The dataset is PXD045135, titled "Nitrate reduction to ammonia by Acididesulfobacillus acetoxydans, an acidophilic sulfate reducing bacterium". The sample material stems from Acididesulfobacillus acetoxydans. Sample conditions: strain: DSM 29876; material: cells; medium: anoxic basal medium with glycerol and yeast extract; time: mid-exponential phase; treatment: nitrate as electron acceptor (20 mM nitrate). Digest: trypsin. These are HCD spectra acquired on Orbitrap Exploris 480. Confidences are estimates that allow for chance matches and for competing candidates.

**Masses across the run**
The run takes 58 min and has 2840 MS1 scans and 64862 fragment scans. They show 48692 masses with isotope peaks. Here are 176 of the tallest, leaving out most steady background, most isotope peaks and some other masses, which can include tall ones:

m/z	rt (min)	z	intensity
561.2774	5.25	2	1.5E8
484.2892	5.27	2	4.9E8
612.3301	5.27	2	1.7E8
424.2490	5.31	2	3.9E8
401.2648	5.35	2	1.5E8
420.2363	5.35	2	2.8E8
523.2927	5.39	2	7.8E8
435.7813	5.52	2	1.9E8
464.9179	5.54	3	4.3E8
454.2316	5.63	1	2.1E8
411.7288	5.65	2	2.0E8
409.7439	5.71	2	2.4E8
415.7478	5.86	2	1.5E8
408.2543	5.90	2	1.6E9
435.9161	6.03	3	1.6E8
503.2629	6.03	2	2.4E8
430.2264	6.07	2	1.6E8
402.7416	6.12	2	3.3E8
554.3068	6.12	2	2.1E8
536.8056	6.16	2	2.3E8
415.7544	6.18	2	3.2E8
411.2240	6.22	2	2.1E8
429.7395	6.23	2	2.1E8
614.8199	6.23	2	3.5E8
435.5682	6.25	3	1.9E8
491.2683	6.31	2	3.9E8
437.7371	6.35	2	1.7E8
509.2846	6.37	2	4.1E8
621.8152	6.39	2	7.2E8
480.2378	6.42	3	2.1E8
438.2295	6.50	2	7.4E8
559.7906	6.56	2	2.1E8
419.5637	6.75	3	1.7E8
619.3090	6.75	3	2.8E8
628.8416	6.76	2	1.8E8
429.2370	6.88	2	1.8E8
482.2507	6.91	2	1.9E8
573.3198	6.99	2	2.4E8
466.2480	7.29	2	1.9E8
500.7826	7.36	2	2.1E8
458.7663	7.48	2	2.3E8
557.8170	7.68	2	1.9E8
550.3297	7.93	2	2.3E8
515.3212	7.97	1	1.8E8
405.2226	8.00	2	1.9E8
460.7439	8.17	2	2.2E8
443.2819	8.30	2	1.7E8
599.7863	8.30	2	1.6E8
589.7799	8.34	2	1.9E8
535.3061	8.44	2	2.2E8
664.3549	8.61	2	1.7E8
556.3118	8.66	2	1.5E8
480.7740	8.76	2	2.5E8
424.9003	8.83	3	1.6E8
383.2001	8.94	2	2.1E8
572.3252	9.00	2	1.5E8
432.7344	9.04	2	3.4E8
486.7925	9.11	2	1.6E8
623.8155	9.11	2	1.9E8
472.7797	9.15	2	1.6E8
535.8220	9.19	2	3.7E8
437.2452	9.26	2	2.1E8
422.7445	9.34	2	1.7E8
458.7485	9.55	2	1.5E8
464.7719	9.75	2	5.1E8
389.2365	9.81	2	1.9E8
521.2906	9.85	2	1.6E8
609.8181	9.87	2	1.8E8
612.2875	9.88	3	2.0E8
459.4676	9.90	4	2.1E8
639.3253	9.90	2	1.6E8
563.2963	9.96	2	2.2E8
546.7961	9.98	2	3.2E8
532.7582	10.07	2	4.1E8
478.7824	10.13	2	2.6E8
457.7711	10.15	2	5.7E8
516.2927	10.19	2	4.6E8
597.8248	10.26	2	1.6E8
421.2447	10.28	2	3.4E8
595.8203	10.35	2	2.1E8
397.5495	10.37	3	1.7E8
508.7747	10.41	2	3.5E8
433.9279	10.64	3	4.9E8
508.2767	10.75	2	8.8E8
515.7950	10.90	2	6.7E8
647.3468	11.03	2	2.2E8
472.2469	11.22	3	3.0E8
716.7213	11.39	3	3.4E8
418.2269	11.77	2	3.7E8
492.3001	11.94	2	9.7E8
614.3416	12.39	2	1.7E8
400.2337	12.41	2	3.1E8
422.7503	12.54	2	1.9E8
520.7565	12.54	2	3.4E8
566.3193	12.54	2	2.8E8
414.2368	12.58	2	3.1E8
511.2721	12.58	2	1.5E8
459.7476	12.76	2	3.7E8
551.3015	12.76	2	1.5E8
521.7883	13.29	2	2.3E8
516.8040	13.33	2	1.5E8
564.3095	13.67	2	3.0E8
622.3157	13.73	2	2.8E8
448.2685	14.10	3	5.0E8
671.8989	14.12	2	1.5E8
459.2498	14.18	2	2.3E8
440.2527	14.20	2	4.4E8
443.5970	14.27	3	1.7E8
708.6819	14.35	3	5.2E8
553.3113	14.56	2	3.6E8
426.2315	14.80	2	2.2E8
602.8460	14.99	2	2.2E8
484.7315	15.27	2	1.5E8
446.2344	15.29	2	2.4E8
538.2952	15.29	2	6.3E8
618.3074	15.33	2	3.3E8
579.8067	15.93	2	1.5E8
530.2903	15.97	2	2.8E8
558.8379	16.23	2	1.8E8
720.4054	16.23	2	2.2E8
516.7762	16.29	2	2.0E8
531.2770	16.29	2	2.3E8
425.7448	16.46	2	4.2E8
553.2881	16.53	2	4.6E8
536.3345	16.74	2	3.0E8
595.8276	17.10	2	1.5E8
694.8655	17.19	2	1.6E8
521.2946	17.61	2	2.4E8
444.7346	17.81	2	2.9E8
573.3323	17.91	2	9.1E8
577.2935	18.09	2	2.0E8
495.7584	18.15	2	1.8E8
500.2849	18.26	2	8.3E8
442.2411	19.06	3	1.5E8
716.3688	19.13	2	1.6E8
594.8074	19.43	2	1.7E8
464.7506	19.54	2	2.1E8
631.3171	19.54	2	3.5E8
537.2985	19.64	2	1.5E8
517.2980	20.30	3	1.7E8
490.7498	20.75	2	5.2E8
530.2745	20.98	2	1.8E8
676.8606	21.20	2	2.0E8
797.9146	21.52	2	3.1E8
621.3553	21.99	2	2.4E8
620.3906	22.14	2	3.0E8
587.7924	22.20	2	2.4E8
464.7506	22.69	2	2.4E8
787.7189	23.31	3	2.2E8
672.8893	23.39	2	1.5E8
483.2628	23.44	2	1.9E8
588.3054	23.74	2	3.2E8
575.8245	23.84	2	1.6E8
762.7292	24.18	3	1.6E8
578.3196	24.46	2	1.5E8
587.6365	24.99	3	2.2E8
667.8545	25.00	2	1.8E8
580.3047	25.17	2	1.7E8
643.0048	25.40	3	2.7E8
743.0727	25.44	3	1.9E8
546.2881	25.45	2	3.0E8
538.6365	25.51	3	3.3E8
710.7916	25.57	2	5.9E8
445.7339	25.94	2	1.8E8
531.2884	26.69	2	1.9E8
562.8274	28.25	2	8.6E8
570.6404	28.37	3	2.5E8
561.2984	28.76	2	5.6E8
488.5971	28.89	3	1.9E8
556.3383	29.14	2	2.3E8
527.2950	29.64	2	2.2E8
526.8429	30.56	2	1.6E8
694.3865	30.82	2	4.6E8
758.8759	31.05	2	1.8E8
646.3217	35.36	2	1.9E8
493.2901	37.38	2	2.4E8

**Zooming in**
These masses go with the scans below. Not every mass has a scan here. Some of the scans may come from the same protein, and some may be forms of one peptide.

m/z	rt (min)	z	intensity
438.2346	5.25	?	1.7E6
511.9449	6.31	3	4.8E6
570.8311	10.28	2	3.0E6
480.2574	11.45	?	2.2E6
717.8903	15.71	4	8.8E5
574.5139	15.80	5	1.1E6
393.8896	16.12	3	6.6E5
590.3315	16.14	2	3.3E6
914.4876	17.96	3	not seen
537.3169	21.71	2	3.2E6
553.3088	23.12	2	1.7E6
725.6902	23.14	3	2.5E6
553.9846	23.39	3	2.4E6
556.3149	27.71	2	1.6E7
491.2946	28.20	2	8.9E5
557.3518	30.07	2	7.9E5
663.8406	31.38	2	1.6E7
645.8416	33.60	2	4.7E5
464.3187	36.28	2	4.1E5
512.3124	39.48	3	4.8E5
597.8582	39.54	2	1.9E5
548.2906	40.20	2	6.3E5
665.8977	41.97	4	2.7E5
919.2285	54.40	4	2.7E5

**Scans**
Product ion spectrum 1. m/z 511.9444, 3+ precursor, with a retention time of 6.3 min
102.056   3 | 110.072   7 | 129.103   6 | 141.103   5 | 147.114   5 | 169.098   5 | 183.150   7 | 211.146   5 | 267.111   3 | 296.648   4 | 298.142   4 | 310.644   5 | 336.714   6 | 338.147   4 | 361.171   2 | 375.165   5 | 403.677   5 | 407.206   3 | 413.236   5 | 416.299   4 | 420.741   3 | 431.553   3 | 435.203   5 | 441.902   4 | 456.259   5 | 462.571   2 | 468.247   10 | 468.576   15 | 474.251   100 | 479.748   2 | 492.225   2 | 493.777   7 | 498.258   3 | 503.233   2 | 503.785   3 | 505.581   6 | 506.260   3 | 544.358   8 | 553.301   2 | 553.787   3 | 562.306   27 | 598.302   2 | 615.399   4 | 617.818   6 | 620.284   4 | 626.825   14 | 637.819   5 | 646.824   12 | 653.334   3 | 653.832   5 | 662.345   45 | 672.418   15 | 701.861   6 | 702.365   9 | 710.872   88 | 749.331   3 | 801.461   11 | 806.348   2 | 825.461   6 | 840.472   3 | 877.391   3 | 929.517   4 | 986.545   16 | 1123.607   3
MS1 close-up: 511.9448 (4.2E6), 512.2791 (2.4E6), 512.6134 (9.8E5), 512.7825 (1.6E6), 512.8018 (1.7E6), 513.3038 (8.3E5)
Peaks accounted for:
y1	147.114
y3	416.299
y4	544.358
y5	615.399
y6	672.418
y6 2+	336.714
y7	801.461
y8	929.517
y9	986.545
y9 2+	493.777
y10	1123.607
y10 2+	562.306
y11 2+	626.825
y12 2+	662.345
y12 3+	441.902
y13 2+	710.872
y13 3+	474.251
b2	211.146
y1-H2O	129.103
y8-H2O 2+	456.259
y10-H2O 2+	553.301
y10-NH3 2+	553.787
y11-H2O 2+	617.818
y12-H2O 2+	653.334
y12-NH3 2+	653.832
y13-H2O 2+	701.861
y13-NH3 2+	702.365
a2	183.150
int(PA-CO)	141.103
int(PA)	169.098
int(EH)	267.111
int(PAE)	298.142
int(AEH)	338.147
int(PAEH)	435.203
int(PAEHG)	492.225
int(PAEHGQ)	620.284
Imm-E	102.056
Imm-H	110.072
Likeliest peptide: LPAEHGQEGAQLRK (prob. 99%)
From: Acetyl-coenzyme A carboxylase carboxyl transferase subunit beta (accD, A0A8S0X670)

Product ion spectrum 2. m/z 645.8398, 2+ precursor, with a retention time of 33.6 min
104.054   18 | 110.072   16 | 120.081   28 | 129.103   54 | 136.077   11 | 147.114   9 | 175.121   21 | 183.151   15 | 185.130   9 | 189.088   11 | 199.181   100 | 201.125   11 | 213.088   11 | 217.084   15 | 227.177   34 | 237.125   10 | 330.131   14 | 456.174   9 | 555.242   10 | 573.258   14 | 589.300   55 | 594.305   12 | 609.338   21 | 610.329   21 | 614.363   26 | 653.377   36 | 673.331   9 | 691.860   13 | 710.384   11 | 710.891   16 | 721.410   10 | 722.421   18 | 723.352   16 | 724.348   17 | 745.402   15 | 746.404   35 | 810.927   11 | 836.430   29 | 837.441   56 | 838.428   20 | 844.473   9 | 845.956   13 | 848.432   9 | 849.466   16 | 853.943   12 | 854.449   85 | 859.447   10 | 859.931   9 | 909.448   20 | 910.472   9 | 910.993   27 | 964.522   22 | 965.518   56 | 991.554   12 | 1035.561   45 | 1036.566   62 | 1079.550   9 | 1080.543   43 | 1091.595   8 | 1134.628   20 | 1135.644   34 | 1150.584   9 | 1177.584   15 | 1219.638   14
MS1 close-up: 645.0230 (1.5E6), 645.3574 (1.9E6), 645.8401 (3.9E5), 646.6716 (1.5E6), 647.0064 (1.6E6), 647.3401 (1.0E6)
Peaks accounted for:
y1	175.121
y5	609.338
y6	722.421
y7	837.441
y9	965.518
y10	1080.543
y11	1177.584
y11 2+	589.300
a2	183.151
int(PDGAD)	456.174
Imm-F	120.081
Likeliest peptide: LPDGADISSFLR (prob. 99%)
From: Helicase SWF/SNF-related protein (DEACI_1878, A0A8S0Y2V0)
Likely co-fragmented peptide: ILSEADGLVAKIEQQYR (3+), giving b2 227.177, y4 594.305, y6 836.430, y7 964.522, y8 1035.561, y9 1134.628

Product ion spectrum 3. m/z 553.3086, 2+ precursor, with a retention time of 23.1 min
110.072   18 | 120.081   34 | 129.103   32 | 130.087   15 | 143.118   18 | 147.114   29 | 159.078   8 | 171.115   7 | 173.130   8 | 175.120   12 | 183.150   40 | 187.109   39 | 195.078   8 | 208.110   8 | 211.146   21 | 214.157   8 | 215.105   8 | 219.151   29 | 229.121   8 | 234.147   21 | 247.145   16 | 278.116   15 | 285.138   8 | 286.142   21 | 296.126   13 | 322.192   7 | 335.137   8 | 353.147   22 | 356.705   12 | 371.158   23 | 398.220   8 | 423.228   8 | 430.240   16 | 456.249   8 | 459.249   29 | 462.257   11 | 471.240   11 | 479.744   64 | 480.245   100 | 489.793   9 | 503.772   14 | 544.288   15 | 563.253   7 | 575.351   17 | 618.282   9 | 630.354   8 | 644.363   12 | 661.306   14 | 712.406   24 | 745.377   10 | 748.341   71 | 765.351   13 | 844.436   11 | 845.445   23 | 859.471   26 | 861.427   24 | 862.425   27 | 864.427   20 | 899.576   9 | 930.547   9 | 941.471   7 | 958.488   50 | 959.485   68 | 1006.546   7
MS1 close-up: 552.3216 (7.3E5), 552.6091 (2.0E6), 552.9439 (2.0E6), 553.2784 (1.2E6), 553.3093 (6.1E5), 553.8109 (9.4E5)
Peaks accounted for:
y1	147.114
y2	234.147
y4	462.257
y5	575.351
y6	712.406
y6 2+	356.705
y7	859.471
y7 2+	430.240
y8	1006.546
y8 2+	503.772
b2	247.145
b5	644.363
b8	959.485
b8 2+	480.245
y1-H2O	129.103
y1-NH3	130.087
b8-H2O 2+	471.240
a2	219.151
int(FHL)	398.220
Imm-H	110.072
Imm-F	120.081
Likeliest peptide: VFFHLVESK (prob. 99%)
From: Helicase SWF/SNF-related protein (DEACI_1878, A0A8S0Y2V0)

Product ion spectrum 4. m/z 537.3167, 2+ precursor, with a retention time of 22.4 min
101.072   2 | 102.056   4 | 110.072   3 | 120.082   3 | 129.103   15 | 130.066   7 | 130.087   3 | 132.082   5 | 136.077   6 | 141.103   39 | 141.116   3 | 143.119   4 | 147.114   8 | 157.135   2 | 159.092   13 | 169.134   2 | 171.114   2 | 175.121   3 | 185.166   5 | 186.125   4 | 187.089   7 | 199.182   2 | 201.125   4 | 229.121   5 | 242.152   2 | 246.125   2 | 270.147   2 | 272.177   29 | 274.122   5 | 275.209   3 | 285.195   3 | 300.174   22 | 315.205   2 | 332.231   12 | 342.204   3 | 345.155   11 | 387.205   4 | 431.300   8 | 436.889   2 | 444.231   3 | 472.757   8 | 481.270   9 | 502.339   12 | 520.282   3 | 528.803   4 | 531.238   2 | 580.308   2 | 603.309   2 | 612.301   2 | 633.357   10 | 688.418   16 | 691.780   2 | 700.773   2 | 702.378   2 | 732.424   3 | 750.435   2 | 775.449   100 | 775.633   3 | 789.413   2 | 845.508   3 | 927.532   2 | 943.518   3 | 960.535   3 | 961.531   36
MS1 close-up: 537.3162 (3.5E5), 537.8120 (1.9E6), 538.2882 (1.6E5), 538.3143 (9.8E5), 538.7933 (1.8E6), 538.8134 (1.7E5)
Peaks accounted for:
y1	147.114
y5	520.282
y6	633.357
y7	732.424
y8	845.508
y9	960.535
b2	229.121
b3	342.204
b9	927.532
y1-H2O	129.103
y1-NH3	130.087
y9-NH3	943.518
a2	201.125
p-NH3 2+	528.803
Imm-Q	101.072
Likeliest peptide: IDLVLTGSQK (prob. 90%)
From: 2-aminoethylphosphonate-pyruvate transaminase (DEACI_1643, A0A8S0X4Q4)

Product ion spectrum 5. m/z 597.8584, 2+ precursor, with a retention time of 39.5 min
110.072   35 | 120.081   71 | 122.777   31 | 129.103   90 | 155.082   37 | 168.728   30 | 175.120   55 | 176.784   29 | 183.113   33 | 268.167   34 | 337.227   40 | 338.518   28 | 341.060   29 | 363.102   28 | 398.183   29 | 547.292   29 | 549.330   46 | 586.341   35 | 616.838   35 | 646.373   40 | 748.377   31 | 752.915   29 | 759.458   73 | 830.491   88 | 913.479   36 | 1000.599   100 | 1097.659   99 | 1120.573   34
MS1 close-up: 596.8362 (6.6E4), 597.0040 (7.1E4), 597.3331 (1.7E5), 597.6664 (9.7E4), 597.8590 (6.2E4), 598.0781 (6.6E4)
Peaks accounted for:
y1	175.120
y6	646.373
y7	759.458
y8	830.491
y10	1000.599
y11	1097.659
y11 2+	549.330
int(PG)	155.082
int(PGL)	268.167
Imm-F	120.081
Likeliest peptide: PPGLAIVAFGPR (prob. 99%)
From: 2-aminoethylphosphonate-pyruvate transaminase (DEACI_1643, A0A8S0X4Q4)

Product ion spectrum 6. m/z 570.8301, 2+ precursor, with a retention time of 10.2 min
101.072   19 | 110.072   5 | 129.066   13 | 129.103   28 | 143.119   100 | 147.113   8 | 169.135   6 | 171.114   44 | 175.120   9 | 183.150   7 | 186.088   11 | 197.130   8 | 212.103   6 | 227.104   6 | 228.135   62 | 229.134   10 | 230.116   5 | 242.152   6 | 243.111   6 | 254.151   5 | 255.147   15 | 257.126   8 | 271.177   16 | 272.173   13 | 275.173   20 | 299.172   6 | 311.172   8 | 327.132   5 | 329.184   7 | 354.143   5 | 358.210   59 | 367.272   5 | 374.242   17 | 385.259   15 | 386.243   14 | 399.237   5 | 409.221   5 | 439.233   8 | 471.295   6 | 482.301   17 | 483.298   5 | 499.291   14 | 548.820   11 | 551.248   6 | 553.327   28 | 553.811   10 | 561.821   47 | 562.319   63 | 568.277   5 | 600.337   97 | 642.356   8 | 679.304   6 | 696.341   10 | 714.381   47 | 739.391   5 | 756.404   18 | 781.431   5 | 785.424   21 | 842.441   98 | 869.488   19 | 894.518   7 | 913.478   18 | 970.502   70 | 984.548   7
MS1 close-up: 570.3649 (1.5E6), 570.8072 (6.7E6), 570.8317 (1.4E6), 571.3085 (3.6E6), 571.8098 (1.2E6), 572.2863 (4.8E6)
Peaks accounted for:
y1	175.120
y2	272.173
y3	385.259
y5	642.356
b2	230.116
b6	756.404
b7	869.488
y2-NH3	255.147
y6-NH3	781.431
y7-NH3	894.518
b2-H2O	212.103
a1	101.072
p-H2O 2+	561.821
p-NH3 2+	562.319
Likeliest peptide: QTIRQELPR (prob. 99%)
From: Acetyl-coenzyme A carboxylase carboxyl transferase subunit beta (accD, A0A8S0X670)

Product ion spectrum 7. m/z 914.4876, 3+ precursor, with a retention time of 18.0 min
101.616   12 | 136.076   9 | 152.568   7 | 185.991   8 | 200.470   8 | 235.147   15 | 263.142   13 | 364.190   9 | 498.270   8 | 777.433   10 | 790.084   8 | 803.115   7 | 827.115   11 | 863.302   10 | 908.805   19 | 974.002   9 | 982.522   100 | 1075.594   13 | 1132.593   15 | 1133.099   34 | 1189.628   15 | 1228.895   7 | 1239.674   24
Peaks accounted for:
y18 2+	982.522
y21 2+	1132.593
y23 2+	1239.674
b2	263.142
b3	364.190
y18-NH3 2+	974.002
a2	235.147
Imm-Y	136.076
y21 2+ 13C	1133.099
Likeliest peptide: YVTLNSVPAPHRLPAEHGQEGAQLR with an M+1 precursor (prob. 60%)
From: Acetyl-coenzyme A carboxylase carboxyl transferase subunit beta (accD, A0A8S0X670), if the peptide is right

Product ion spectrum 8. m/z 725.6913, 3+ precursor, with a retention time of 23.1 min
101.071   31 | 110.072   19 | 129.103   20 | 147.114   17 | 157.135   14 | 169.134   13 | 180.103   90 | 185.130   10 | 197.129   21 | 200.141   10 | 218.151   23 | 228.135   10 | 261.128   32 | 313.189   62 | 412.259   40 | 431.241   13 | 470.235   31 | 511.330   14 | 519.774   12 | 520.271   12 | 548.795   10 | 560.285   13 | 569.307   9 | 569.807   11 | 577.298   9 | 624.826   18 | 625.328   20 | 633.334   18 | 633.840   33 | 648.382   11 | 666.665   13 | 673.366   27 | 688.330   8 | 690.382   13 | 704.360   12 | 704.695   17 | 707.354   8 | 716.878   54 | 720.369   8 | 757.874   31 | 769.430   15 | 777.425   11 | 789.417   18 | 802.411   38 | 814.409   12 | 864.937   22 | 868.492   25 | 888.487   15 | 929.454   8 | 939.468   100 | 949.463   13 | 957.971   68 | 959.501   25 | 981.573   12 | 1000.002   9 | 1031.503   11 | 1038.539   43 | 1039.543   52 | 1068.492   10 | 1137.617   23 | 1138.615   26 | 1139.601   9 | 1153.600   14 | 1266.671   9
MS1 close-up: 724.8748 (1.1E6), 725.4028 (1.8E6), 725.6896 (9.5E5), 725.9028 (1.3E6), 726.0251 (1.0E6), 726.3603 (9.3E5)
Peaks accounted for:
y1	147.114
y2	218.151
y8	789.417
y9	888.487
y10	959.501
y11 2+	548.795
y12	1153.600
y12 2+	577.298
y14 2+	707.354
y15 2+	757.874
y16 2+	814.409
y17 2+	864.937
y18 2+	929.454
y19 2+	957.971
y20 2+	1031.503
b2	261.128
y1-H2O	129.103
y2-H2O	200.141
y19-NH3 2+	949.463
b2-CH4SO	197.129
p-CH4SO 3+	704.360
Imm-H	110.072
p-CH4SO 3+ 13C	704.695
Likeliest peptide: LM[+15.9949]GETLTEMGHAVNSEAAVAK (prob. 99%)
From: 2-aminoethylphosphonate-pyruvate transaminase (DEACI_1643, A0A8S0X4Q4)
Likely co-fragmented peptide: ALQVVHEIEAAGGR (2+), giving b2 185.130, b3 313.189, b4 412.259, y5 431.241, b5 511.330, y6 560.285, b6 648.382, y7 673.366, b7 777.425, y8 802.411, y9 939.468, y10 1038.539

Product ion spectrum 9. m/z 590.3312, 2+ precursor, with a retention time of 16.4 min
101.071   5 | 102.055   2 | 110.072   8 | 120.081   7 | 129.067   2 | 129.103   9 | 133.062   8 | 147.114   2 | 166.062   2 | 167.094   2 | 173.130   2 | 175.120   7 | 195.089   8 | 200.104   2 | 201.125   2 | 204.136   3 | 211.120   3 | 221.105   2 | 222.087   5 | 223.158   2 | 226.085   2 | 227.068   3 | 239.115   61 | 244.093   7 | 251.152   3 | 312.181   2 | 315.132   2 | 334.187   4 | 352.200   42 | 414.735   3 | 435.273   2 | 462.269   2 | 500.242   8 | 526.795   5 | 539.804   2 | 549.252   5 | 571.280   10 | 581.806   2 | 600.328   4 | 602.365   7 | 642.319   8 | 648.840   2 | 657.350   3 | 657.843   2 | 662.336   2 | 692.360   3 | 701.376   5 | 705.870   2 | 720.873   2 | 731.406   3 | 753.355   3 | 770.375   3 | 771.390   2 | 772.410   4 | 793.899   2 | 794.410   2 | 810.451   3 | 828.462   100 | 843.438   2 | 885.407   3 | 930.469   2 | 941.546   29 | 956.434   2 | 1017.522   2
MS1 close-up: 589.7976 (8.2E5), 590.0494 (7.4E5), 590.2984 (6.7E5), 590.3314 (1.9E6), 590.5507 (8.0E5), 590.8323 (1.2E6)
Peaks accounted for:
y1	175.120
y6	602.365
y7	731.406
y8	828.462
y8 2+	414.735
y9	941.546
y10 2+	539.804
b2	239.115
b3	352.200
y8-H2O	810.451
y9-H2O 2+	462.269
b2-H2O	221.105
b3-H2O	334.187
a2	211.120
int(HL-CO)	223.158
int(HL)	251.152
Imm-E	102.055
Imm-H	110.072
Likeliest peptide: THLPEGVLTGR (prob. 99%)
From: Acetyl-coenzyme A carboxylase carboxyl transferase subunit beta (accD, A0A8S0X670)
Likely co-fragmented peptide: DQAQDQETHGGATSSAAEHFLR (4+), giving b2 244.093, b3 315.132, y3 435.273, y5 701.376, y6 772.410, y9 1017.522

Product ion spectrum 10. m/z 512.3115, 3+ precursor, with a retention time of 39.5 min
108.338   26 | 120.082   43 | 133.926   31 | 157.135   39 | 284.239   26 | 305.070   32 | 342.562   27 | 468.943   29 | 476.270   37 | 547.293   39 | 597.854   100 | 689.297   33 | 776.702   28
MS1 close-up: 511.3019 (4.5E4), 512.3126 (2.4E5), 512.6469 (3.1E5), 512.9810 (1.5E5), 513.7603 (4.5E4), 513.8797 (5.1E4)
Peaks accounted for:
y4	476.270
y5	547.293
y12 2+	597.854
a2	157.135
Imm-F	120.082
Likeliest peptide: AIGVPPGLAIVAFGPR (prob. 60%)
From: 2-aminoethylphosphonate-pyruvate transaminase (DEACI_1643, A0A8S0X4Q4), if the peptide is right

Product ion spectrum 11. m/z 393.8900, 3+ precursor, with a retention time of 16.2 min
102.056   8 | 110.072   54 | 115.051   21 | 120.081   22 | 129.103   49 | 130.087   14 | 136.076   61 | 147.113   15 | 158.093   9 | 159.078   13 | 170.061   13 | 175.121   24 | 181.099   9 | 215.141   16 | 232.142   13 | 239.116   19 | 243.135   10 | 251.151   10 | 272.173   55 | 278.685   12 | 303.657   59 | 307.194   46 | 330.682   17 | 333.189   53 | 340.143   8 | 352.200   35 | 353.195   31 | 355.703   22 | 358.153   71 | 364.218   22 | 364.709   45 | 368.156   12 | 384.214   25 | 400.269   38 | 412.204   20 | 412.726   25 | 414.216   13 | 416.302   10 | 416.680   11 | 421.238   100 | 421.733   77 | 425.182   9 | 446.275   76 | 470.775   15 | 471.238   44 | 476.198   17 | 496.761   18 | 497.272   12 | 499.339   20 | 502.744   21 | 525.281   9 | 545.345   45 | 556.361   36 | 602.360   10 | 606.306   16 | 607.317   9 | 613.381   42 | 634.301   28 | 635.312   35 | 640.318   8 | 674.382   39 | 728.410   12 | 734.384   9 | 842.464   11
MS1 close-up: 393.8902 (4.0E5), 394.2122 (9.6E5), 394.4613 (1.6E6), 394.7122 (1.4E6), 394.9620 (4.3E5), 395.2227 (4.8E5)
Same neutral mass as scan 9, at another charge and at about the same time. Shared peaks include that scan's b2, b3, y1 and y6.
Peaks accounted for:
y1	175.121
y2	232.142
y3	333.189
y4	446.275
y5	545.345
y6	602.360
b2	239.116
b3	352.200
b6	635.312
b7	734.384
y1-NH3	158.093
Imm-E	102.056
Imm-H	110.072
Likeliest peptide: THLPEGVLTGR (prob. 99%)
From: Acetyl-coenzyme A carboxylase carboxyl transferase subunit beta (accD, A0A8S0X670)
Likely co-fragmented peptide: GYHLYVGGNGGVKPR (4+), giving y2 272.173, b3 358.153, y3 400.269, b4 471.238, y4 499.339, y5 556.361, y6 613.381, b5 634.301

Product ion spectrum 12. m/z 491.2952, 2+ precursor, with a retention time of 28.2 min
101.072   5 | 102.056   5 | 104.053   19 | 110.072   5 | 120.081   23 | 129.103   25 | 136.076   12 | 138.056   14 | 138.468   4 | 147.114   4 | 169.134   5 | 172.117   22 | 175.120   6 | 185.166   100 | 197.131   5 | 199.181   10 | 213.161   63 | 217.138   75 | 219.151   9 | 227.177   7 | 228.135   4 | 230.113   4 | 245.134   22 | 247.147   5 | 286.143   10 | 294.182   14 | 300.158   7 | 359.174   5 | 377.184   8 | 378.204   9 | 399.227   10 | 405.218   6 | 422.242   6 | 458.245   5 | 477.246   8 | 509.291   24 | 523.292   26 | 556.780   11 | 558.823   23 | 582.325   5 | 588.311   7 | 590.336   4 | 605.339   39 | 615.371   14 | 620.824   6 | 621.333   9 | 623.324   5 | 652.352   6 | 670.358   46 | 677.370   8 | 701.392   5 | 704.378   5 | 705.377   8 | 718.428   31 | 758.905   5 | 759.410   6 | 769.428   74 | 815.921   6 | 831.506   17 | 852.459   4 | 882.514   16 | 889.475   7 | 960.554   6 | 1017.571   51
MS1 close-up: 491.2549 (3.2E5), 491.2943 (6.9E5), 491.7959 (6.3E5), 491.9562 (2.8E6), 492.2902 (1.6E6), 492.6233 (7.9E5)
Peaks accounted for:
y1	147.114
y2	294.182
y3	422.242
y4	523.292
y5	670.358
y6	769.428
y7	882.514
b2	213.161
y1-H2O	129.103
y3-NH3	405.218
y5-H2O	652.352
a2	185.166
int(FTQ-H2O)	359.174
int(FTQ)	377.184
Imm-Q	101.072
Imm-F	120.081
Likeliest peptide: VLVFTQFK (prob. 99%)
From: Helicase SWF/SNF-related protein (DEACI_1878, A0A8S0Y2V0)

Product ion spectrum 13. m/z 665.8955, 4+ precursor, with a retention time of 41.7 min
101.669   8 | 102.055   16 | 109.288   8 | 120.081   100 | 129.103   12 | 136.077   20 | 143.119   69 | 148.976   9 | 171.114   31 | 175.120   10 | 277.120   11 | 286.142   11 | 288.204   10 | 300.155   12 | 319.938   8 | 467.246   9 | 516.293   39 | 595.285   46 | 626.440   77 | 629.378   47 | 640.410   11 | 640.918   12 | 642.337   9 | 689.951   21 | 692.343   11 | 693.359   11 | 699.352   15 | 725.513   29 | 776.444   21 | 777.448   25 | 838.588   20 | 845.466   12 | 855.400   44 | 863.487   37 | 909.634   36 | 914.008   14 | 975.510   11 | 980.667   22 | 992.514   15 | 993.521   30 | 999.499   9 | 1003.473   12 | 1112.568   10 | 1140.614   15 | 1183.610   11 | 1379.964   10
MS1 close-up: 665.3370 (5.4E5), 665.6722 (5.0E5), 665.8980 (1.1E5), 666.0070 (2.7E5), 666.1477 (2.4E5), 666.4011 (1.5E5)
Peaks accounted for:
y1	175.120
y5	626.440
y6	725.513
y7	838.588
y8	909.634
y9	980.667
y12 2+	640.410
y13 2+	689.951
b2	171.114
b12	1183.610
a2	143.119
int(VAD)	286.142
y12 2+ 13C	640.918
Likeliest peptide: AVTLTHVDTSTGVVADLAALVPIIKR (prob. 90%)
From: 2-aminoethylphosphonate-pyruvate transaminase (DEACI_1643, A0A8S0X4Q4)
Likely co-fragmented peptide: THNLEPYFESFINNLR (3+), giving y2 288.204, y4 516.293, b5 595.285, y5 629.378, b6 692.343, y6 776.444, b7 855.400

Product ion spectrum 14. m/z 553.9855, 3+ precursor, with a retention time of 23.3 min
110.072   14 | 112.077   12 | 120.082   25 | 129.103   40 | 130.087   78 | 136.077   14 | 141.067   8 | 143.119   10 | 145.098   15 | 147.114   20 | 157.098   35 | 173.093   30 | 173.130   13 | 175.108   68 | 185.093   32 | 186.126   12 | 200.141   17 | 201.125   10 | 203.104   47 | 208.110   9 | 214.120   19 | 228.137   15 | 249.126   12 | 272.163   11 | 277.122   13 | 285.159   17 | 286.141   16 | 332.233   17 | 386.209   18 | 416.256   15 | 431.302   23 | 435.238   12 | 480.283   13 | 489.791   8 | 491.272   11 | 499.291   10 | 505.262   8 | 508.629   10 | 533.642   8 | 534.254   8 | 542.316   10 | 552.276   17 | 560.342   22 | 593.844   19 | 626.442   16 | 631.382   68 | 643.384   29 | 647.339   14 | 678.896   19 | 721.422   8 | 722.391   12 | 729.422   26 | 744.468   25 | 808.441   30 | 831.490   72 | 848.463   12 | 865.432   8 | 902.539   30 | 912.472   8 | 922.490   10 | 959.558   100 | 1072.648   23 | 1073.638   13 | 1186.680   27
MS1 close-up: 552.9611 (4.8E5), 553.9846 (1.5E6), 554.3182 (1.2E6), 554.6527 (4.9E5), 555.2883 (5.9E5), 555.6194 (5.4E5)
Peaks accounted for:
y1	147.114
y3	332.233
y4	431.302
y5	560.342
y6	631.382
y7	744.468
y8	831.490
y8 2+	416.256
y9	902.539
y10	959.558
y10 2+	480.283
y11	1072.648
y12	1186.680
y12 2+	593.844
y13 2+	643.384
y14 2+	678.896
y15 2+	729.422
b2	203.104
y1-H2O	129.103
y1-NH3	130.087
y5-NH3 2+	272.163
b2-H2O	185.093
b3-H2O	286.141
a2	175.108
int(TA-CO)	145.098
int(VG)	157.098
int(TA)	173.093
int(SL-CO)	173.130
int(GK)	186.126
int(NL-CO)	200.141
int(SL)	201.125
int(VN)	214.120
int(NL)	228.137
int(AVN)	285.159
int(TAVN)	386.209
Likeliest peptide: TTTAVNLGASLAEVGKK (prob. 99%)
From: Sporulation initiation inhibitor protein Soj (DEACI_0443, A0A8S0WL41)

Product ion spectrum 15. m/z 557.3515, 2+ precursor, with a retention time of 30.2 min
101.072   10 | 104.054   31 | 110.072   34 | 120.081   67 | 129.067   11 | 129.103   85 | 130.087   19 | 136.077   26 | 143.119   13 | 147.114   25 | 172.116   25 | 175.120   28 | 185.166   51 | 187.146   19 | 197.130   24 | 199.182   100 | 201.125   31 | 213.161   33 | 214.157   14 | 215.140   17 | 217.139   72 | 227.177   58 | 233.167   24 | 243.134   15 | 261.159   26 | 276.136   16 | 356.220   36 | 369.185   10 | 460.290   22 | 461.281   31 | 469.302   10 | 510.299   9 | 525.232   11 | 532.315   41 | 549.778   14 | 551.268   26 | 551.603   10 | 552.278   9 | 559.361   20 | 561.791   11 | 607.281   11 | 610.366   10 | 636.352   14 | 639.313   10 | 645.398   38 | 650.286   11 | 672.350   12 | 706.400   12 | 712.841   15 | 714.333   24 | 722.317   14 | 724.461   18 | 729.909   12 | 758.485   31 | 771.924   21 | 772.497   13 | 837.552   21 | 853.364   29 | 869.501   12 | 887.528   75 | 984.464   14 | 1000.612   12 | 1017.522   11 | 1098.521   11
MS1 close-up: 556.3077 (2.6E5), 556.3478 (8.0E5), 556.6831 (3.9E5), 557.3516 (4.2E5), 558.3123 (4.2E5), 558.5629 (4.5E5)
Peaks accounted for:
y1	147.114
y2	261.159
y4	461.281
y5	532.315
y6	645.398
y7	758.485
y8	887.528
y9	1000.612
b2	227.177
b3	356.220
b4	469.302
y1-H2O	129.103
y1-NH3	130.087
a2	199.182
Likeliest peptide: LLELLATVNK (prob. 99%)
From: Helicase SWF/SNF-related protein (DEACI_1878, A0A8S0Y2V0)

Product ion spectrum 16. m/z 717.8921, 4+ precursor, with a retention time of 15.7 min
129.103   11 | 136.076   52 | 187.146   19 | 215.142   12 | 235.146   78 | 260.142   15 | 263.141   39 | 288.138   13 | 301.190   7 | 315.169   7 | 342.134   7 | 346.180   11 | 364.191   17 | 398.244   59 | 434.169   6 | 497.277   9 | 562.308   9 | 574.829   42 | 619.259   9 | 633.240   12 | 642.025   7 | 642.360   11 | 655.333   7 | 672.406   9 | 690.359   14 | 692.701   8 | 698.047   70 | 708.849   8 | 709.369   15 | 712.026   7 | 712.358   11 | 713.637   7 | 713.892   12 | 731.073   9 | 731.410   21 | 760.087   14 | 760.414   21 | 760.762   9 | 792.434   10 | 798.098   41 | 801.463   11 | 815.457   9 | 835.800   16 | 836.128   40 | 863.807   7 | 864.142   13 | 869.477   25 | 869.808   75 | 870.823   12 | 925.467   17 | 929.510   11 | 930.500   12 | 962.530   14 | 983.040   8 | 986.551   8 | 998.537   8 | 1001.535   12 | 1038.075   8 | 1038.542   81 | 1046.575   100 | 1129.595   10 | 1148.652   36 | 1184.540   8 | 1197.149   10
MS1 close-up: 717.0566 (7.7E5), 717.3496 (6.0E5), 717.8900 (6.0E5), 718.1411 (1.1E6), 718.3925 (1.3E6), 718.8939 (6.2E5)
Compared with scan 1, this peptide measures about 1334.73 Da heavier. Shared peaks include scan 1's y7, y8, y9 and y10 2+.
Peaks accounted for:
y7	801.463
y8	929.510
y9	986.551
y10 2+	562.308
y17 2+	962.530
y17 3+	642.025
y19 2+	1046.575
y19 3+	698.047
y20 3+	731.073
y21 3+	760.087
y22 3+	798.098
y23 3+	835.800
y24 3+	869.477
b2	263.141
b3	364.191
y1-H2O	129.103
y19-NH3 2+	1038.075
b3-H2O	346.180
a2	235.146
p-NH3 4+	713.637
int(TL-CO)	187.146
int(TL)	215.142
int(LNS)	315.169
Imm-Y	136.076
y17 3+ 13C	642.360
p-NH3 4+ 13C	713.892
y20 3+ 13C	731.410
y23 3+ 13C	836.128
y24 3+ 13C	869.808
Likeliest peptide: YVTLNSVPAPHRLPAEHGQEGAQLRK (prob. 90%)
From: Acetyl-coenzyme A carboxylase carboxyl transferase subunit beta (accD, A0A8S0X670)
Likely co-fragmented peptide: TWPARPSEIPPGK (2+), giving b2 288.138, y3 301.190, y4 398.244, b8 925.467, b9 1038.542, y11 1148.652

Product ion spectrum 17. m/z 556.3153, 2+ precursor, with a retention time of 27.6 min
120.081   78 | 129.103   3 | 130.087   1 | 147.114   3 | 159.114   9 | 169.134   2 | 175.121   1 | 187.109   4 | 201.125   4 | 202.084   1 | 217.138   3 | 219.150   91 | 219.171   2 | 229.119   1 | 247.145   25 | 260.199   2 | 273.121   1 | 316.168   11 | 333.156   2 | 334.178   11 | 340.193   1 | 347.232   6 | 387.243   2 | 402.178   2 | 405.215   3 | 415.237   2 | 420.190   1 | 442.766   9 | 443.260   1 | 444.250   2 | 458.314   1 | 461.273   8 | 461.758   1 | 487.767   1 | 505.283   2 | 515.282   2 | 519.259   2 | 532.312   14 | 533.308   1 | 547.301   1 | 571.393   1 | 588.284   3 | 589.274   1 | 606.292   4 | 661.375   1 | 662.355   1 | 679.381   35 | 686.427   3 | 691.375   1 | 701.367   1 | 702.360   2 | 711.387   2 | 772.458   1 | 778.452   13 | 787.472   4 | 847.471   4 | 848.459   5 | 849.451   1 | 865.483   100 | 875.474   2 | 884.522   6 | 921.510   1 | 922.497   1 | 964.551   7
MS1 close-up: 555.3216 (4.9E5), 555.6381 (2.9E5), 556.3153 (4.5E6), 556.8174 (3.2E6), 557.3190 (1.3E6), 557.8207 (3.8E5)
Peaks accounted for:
y1	147.114
y2	260.199
y3	347.232
y4	461.273
y5	532.312
y6	679.381
y6 2+	340.193
y7	778.452
y8	865.483
y9	964.551
b2	247.145
b3	334.178
y1-H2O	129.103
y1-NH3	130.087
y4-H2O	443.260
y4-NH3	444.250
y5-NH3	515.282
y6-H2O	661.375
y6-NH3	662.355
y8-H2O	847.471
y8-NH3	848.459
b3-H2O	316.168
b4-H2O	415.237
a2	219.150
int(VS-CO)	159.114
int(VS)	187.109
int(SL)	201.125
int(NS)	202.084
int(ANS)	273.121
int(FAN)	333.156
int(SVFA)	405.215
int(FANS)	420.190
Imm-F	120.081
Likeliest peptide: FVSVFANSLK (prob. 99%)
From: 2-aminoethylphosphonate-pyruvate transaminase (DEACI_1643, A0A8S0X4Q4)
Likely co-fragmented peptide: EVPTDLLAVR (2+), giving y1 175.121, b2 229.119, y4 458.314, y5 571.393, y6 686.427, y7 787.472, y8 884.522

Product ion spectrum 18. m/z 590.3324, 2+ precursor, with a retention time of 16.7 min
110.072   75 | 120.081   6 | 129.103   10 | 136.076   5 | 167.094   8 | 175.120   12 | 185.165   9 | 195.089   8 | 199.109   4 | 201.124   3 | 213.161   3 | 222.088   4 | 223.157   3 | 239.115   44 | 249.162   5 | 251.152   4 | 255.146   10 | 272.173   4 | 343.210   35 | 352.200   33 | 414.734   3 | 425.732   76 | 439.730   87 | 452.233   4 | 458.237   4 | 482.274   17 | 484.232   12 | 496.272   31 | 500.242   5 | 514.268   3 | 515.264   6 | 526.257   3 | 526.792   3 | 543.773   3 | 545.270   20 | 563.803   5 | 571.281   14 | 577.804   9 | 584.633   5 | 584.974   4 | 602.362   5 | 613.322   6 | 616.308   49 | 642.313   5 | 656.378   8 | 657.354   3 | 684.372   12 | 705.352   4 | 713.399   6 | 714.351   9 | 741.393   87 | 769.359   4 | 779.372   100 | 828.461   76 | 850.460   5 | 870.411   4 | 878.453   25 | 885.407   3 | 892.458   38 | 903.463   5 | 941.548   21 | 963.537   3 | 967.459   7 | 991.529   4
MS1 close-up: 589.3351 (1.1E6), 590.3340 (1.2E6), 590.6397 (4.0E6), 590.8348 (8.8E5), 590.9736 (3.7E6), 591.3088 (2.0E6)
The same neutral mass as scan 11, at another charge. Recurring here: that scan's b2, b3, y1 and y6.
Peaks accounted for:
y1	175.120
y6	602.362
y8	828.461
y8 2+	414.734
y9	941.548
b2	239.115
b3	352.200
y7-H2O	713.399
Imm-H	110.072
Likeliest peptide: THLPEGVLTGR (prob. 90%)
From: Acetyl-coenzyme A carboxylase carboxyl transferase subunit beta (accD, A0A8S0X670)
Likely co-fragmented peptide: LRDEGIGHLYASDAPR (3+), giving y2 272.173, y3 343.210, y4 458.237, b4 514.268, y5 545.270, y6 616.308, b6 684.372, b7 741.393, y7 779.372, b8 878.453, y8 892.458

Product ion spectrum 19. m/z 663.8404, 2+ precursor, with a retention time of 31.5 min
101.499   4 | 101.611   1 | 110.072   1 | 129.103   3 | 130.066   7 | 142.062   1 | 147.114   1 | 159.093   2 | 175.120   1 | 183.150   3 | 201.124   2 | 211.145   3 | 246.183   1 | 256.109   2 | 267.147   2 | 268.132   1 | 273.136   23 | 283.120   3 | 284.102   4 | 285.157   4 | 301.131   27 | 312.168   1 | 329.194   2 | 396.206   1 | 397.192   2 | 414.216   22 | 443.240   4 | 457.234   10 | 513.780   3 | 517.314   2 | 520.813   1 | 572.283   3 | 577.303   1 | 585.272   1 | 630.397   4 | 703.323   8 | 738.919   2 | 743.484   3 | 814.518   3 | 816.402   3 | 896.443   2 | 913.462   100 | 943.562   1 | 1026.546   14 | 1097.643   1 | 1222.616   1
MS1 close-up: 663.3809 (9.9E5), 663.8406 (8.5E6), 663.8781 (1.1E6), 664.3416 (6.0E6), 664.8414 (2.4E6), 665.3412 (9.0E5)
Peaks accounted for:
y1	175.120
y3	329.194
y4	443.240
y5	572.283
y6	703.323
y7	816.402
y8	913.462
y8 2+	457.234
y9	1026.546
y9 2+	513.780
b2	301.131
b3	414.216
y3-NH3	312.168
b2-H2O	283.120
b2-NH3	284.102
b3-H2O	396.206
b3-NH3	397.192
a2	273.136
int(LP-CO)	183.150
int(LP)	211.145
int(PIMEN)	585.272
Imm-W	159.093
Likeliest peptide: NWLPIMENPGR (prob. 99%)
From: 2-aminoethylphosphonate-pyruvate transaminase (DEACI_1643, A0A8S0X4Q4)
Likely co-fragmented peptide: DLGPEAIILQTR (2+), giving y4 517.314, y5 630.397, y6 743.484, y7 814.518, y8 943.562, y10 1097.643

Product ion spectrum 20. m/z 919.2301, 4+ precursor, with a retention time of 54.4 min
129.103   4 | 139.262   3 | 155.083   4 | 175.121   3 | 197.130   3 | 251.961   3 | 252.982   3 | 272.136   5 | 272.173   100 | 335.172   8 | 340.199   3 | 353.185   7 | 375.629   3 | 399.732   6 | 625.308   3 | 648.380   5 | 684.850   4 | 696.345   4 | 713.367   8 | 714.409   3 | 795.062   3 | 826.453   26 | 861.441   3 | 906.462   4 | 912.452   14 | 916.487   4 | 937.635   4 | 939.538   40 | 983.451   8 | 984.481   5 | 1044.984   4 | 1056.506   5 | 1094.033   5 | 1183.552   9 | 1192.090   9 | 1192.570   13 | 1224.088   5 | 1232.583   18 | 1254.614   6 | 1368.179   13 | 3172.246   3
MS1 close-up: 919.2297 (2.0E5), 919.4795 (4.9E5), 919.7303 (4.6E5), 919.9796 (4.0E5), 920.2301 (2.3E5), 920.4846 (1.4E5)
Peaks accounted for:
y1	175.121
y2	272.173
y5	625.308
y6	696.345
y10	1183.552
y19 2+	1094.033
y21 2+	1192.090
y21 3+	795.062
y25 2+	1368.179
y25 3+	912.452
b3	340.199
b6	713.367
b7	826.453
b8	939.538
int(PG)	155.083
int(PV)	197.130
int(PGPT)	353.185
Likeliest peptide: PNKEMLLIPGPTPVVDEIYEALAAETWAHTDPR (prob. 90%)
From: 2-aminoethylphosphonate-pyruvate transaminase (DEACI_1643, A0A8S0X4Q4)

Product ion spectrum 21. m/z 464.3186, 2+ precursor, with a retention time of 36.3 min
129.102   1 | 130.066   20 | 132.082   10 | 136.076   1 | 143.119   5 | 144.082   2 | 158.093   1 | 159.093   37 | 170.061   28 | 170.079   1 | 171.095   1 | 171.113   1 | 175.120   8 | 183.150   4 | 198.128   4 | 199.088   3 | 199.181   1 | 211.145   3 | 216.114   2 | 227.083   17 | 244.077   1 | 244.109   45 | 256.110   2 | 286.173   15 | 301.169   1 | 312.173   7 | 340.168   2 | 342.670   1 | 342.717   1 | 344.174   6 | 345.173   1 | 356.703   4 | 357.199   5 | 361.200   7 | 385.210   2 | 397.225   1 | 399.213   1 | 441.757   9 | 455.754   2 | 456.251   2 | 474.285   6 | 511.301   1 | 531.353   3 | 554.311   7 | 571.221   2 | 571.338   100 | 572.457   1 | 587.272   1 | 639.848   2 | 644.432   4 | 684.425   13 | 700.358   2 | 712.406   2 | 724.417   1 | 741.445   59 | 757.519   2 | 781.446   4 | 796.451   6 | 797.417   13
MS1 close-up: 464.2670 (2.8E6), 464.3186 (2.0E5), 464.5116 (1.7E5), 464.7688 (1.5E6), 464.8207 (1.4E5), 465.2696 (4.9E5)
Peaks accounted for:
y5	531.353
y6	644.432
y7	757.519
b2	171.113
y1-H2O	129.102
a2	143.119
Likeliest peptide: GLILASLLK (prob. 90%)
From: Helicase SWF/SNF-related protein (DEACI_1878, A0A8S0Y2V0)

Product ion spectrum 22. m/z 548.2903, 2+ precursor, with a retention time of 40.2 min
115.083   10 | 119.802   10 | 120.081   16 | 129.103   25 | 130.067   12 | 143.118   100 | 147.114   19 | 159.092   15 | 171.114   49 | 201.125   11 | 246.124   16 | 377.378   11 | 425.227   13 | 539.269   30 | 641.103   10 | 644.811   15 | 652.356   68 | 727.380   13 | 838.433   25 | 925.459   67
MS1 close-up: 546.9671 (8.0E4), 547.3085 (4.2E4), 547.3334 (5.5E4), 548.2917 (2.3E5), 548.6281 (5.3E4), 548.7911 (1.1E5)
Peaks accounted for:
y1	147.114
y3	425.227
y4	539.269
y5	652.356
y6	838.433
y7	925.459
b2	171.114
y1-H2O	129.103
a2	143.118
int(LS)	201.125
Imm-F	120.081
Imm-W	159.092
Likeliest peptide: GLSWLNFMK (prob. 99%)
From: Helicase SWF/SNF-related protein (DEACI_1878, A0A8S0Y2V0)

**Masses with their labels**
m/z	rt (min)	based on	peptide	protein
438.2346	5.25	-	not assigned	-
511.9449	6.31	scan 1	LPAEHGQEGAQLRK	accD
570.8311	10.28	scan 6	QTIRQELPR	accD
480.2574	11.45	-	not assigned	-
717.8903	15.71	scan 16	YVTLNSVPAPHRLPAEHGQEGAQLRK	accD
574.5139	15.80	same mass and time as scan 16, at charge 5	YVTLNSVPAPHRLPAEHGQEGAQLRK	accD
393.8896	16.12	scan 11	THLPEGVLTGR	accD
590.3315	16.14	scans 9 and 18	THLPEGVLTGR	accD
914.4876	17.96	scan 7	YVTLNSVPAPHRLPAEHGQEGAQLR with an M+1 precursor (uncertain)	accD, if the peptide is right
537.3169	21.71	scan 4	IDLVLTGSQK	2-aminoethylphosphonate-pyruvate transaminase (A0A8S0X4Q4)
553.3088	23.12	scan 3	VFFHLVESK	Helicase SWF/SNF-related protein (A0A8S0Y2V0)
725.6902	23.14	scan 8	LM[+15.9949]GETLTEMGHAVNSEAAVAK	2-aminoethylphosphonate-pyruvate transaminase (A0A8S0X4Q4)
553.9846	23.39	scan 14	TTTAVNLGASLAEVGKK	Sporulation initiation inhibitor protein Soj (A0A8S0WL41)
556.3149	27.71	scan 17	FVSVFANSLK	2-aminoethylphosphonate-pyruvate transaminase (A0A8S0X4Q4)
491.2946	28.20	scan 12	VLVFTQFK	Helicase SWF/SNF-related protein (A0A8S0Y2V0)
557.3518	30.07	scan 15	LLELLATVNK	Helicase SWF/SNF-related protein (A0A8S0Y2V0)
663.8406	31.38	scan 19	NWLPIMENPGR	2-aminoethylphosphonate-pyruvate transaminase (A0A8S0X4Q4)
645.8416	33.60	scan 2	LPDGADISSFLR	Helicase SWF/SNF-related protein (A0A8S0Y2V0)
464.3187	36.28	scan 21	GLILASLLK	Helicase SWF/SNF-related protein (A0A8S0Y2V0)
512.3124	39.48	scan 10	AIGVPPGLAIVAFGPR (uncertain)	2-aminoethylphosphonate-pyruvate transaminase (A0A8S0X4Q4), if the peptide is right
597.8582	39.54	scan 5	PPGLAIVAFGPR	2-aminoethylphosphonate-pyruvate transaminase (A0A8S0X4Q4)
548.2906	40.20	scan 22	GLSWLNFMK	Helicase SWF/SNF-related protein (A0A8S0Y2V0)
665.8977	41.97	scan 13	AVTLTHVDTSTGVVADLAALVPIIKR	2-aminoethylphosphonate-pyruvate transaminase (A0A8S0X4Q4)
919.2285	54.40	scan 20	PNKEMLLIPGPTPVVDEIYEALAAETWAHTDPR	2-aminoethylphosphonate-pyruvate transaminase (A0A8S0X4Q4)

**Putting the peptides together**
- Scans 1, 6, 9, 11, 16 and 18: 4 peptides of Acetyl-coenzyme A carboxylase carboxyl transferase subunit beta (accD, A0A8S0X670). These scans cover residues 11-36, 118-128 and 251-259 of its 305 residues. Scan 7 may belong here too.
- Scans 2, 3, 12, 15, 21 and 22: 6 peptides of Helicase SWF/SNF-related protein (DEACI_1878, A0A8S0Y2V0). These scans cover residues 163-171, 212-221, 427-435, 511-522, 689-697 and 739-746 of its 892 residues.
- Scans 4, 5, 8, 13, 17, 19 and 20: 7 peptides of 2-aminoethylphosphonate-pyruvate transaminase (DEACI_1643, A0A8S0X4Q4). These scans cover residues 2-44, 131-156, 187-196, 201-212, 232-242 and 359-379 of its 386 residues. Scan 10 may belong here too.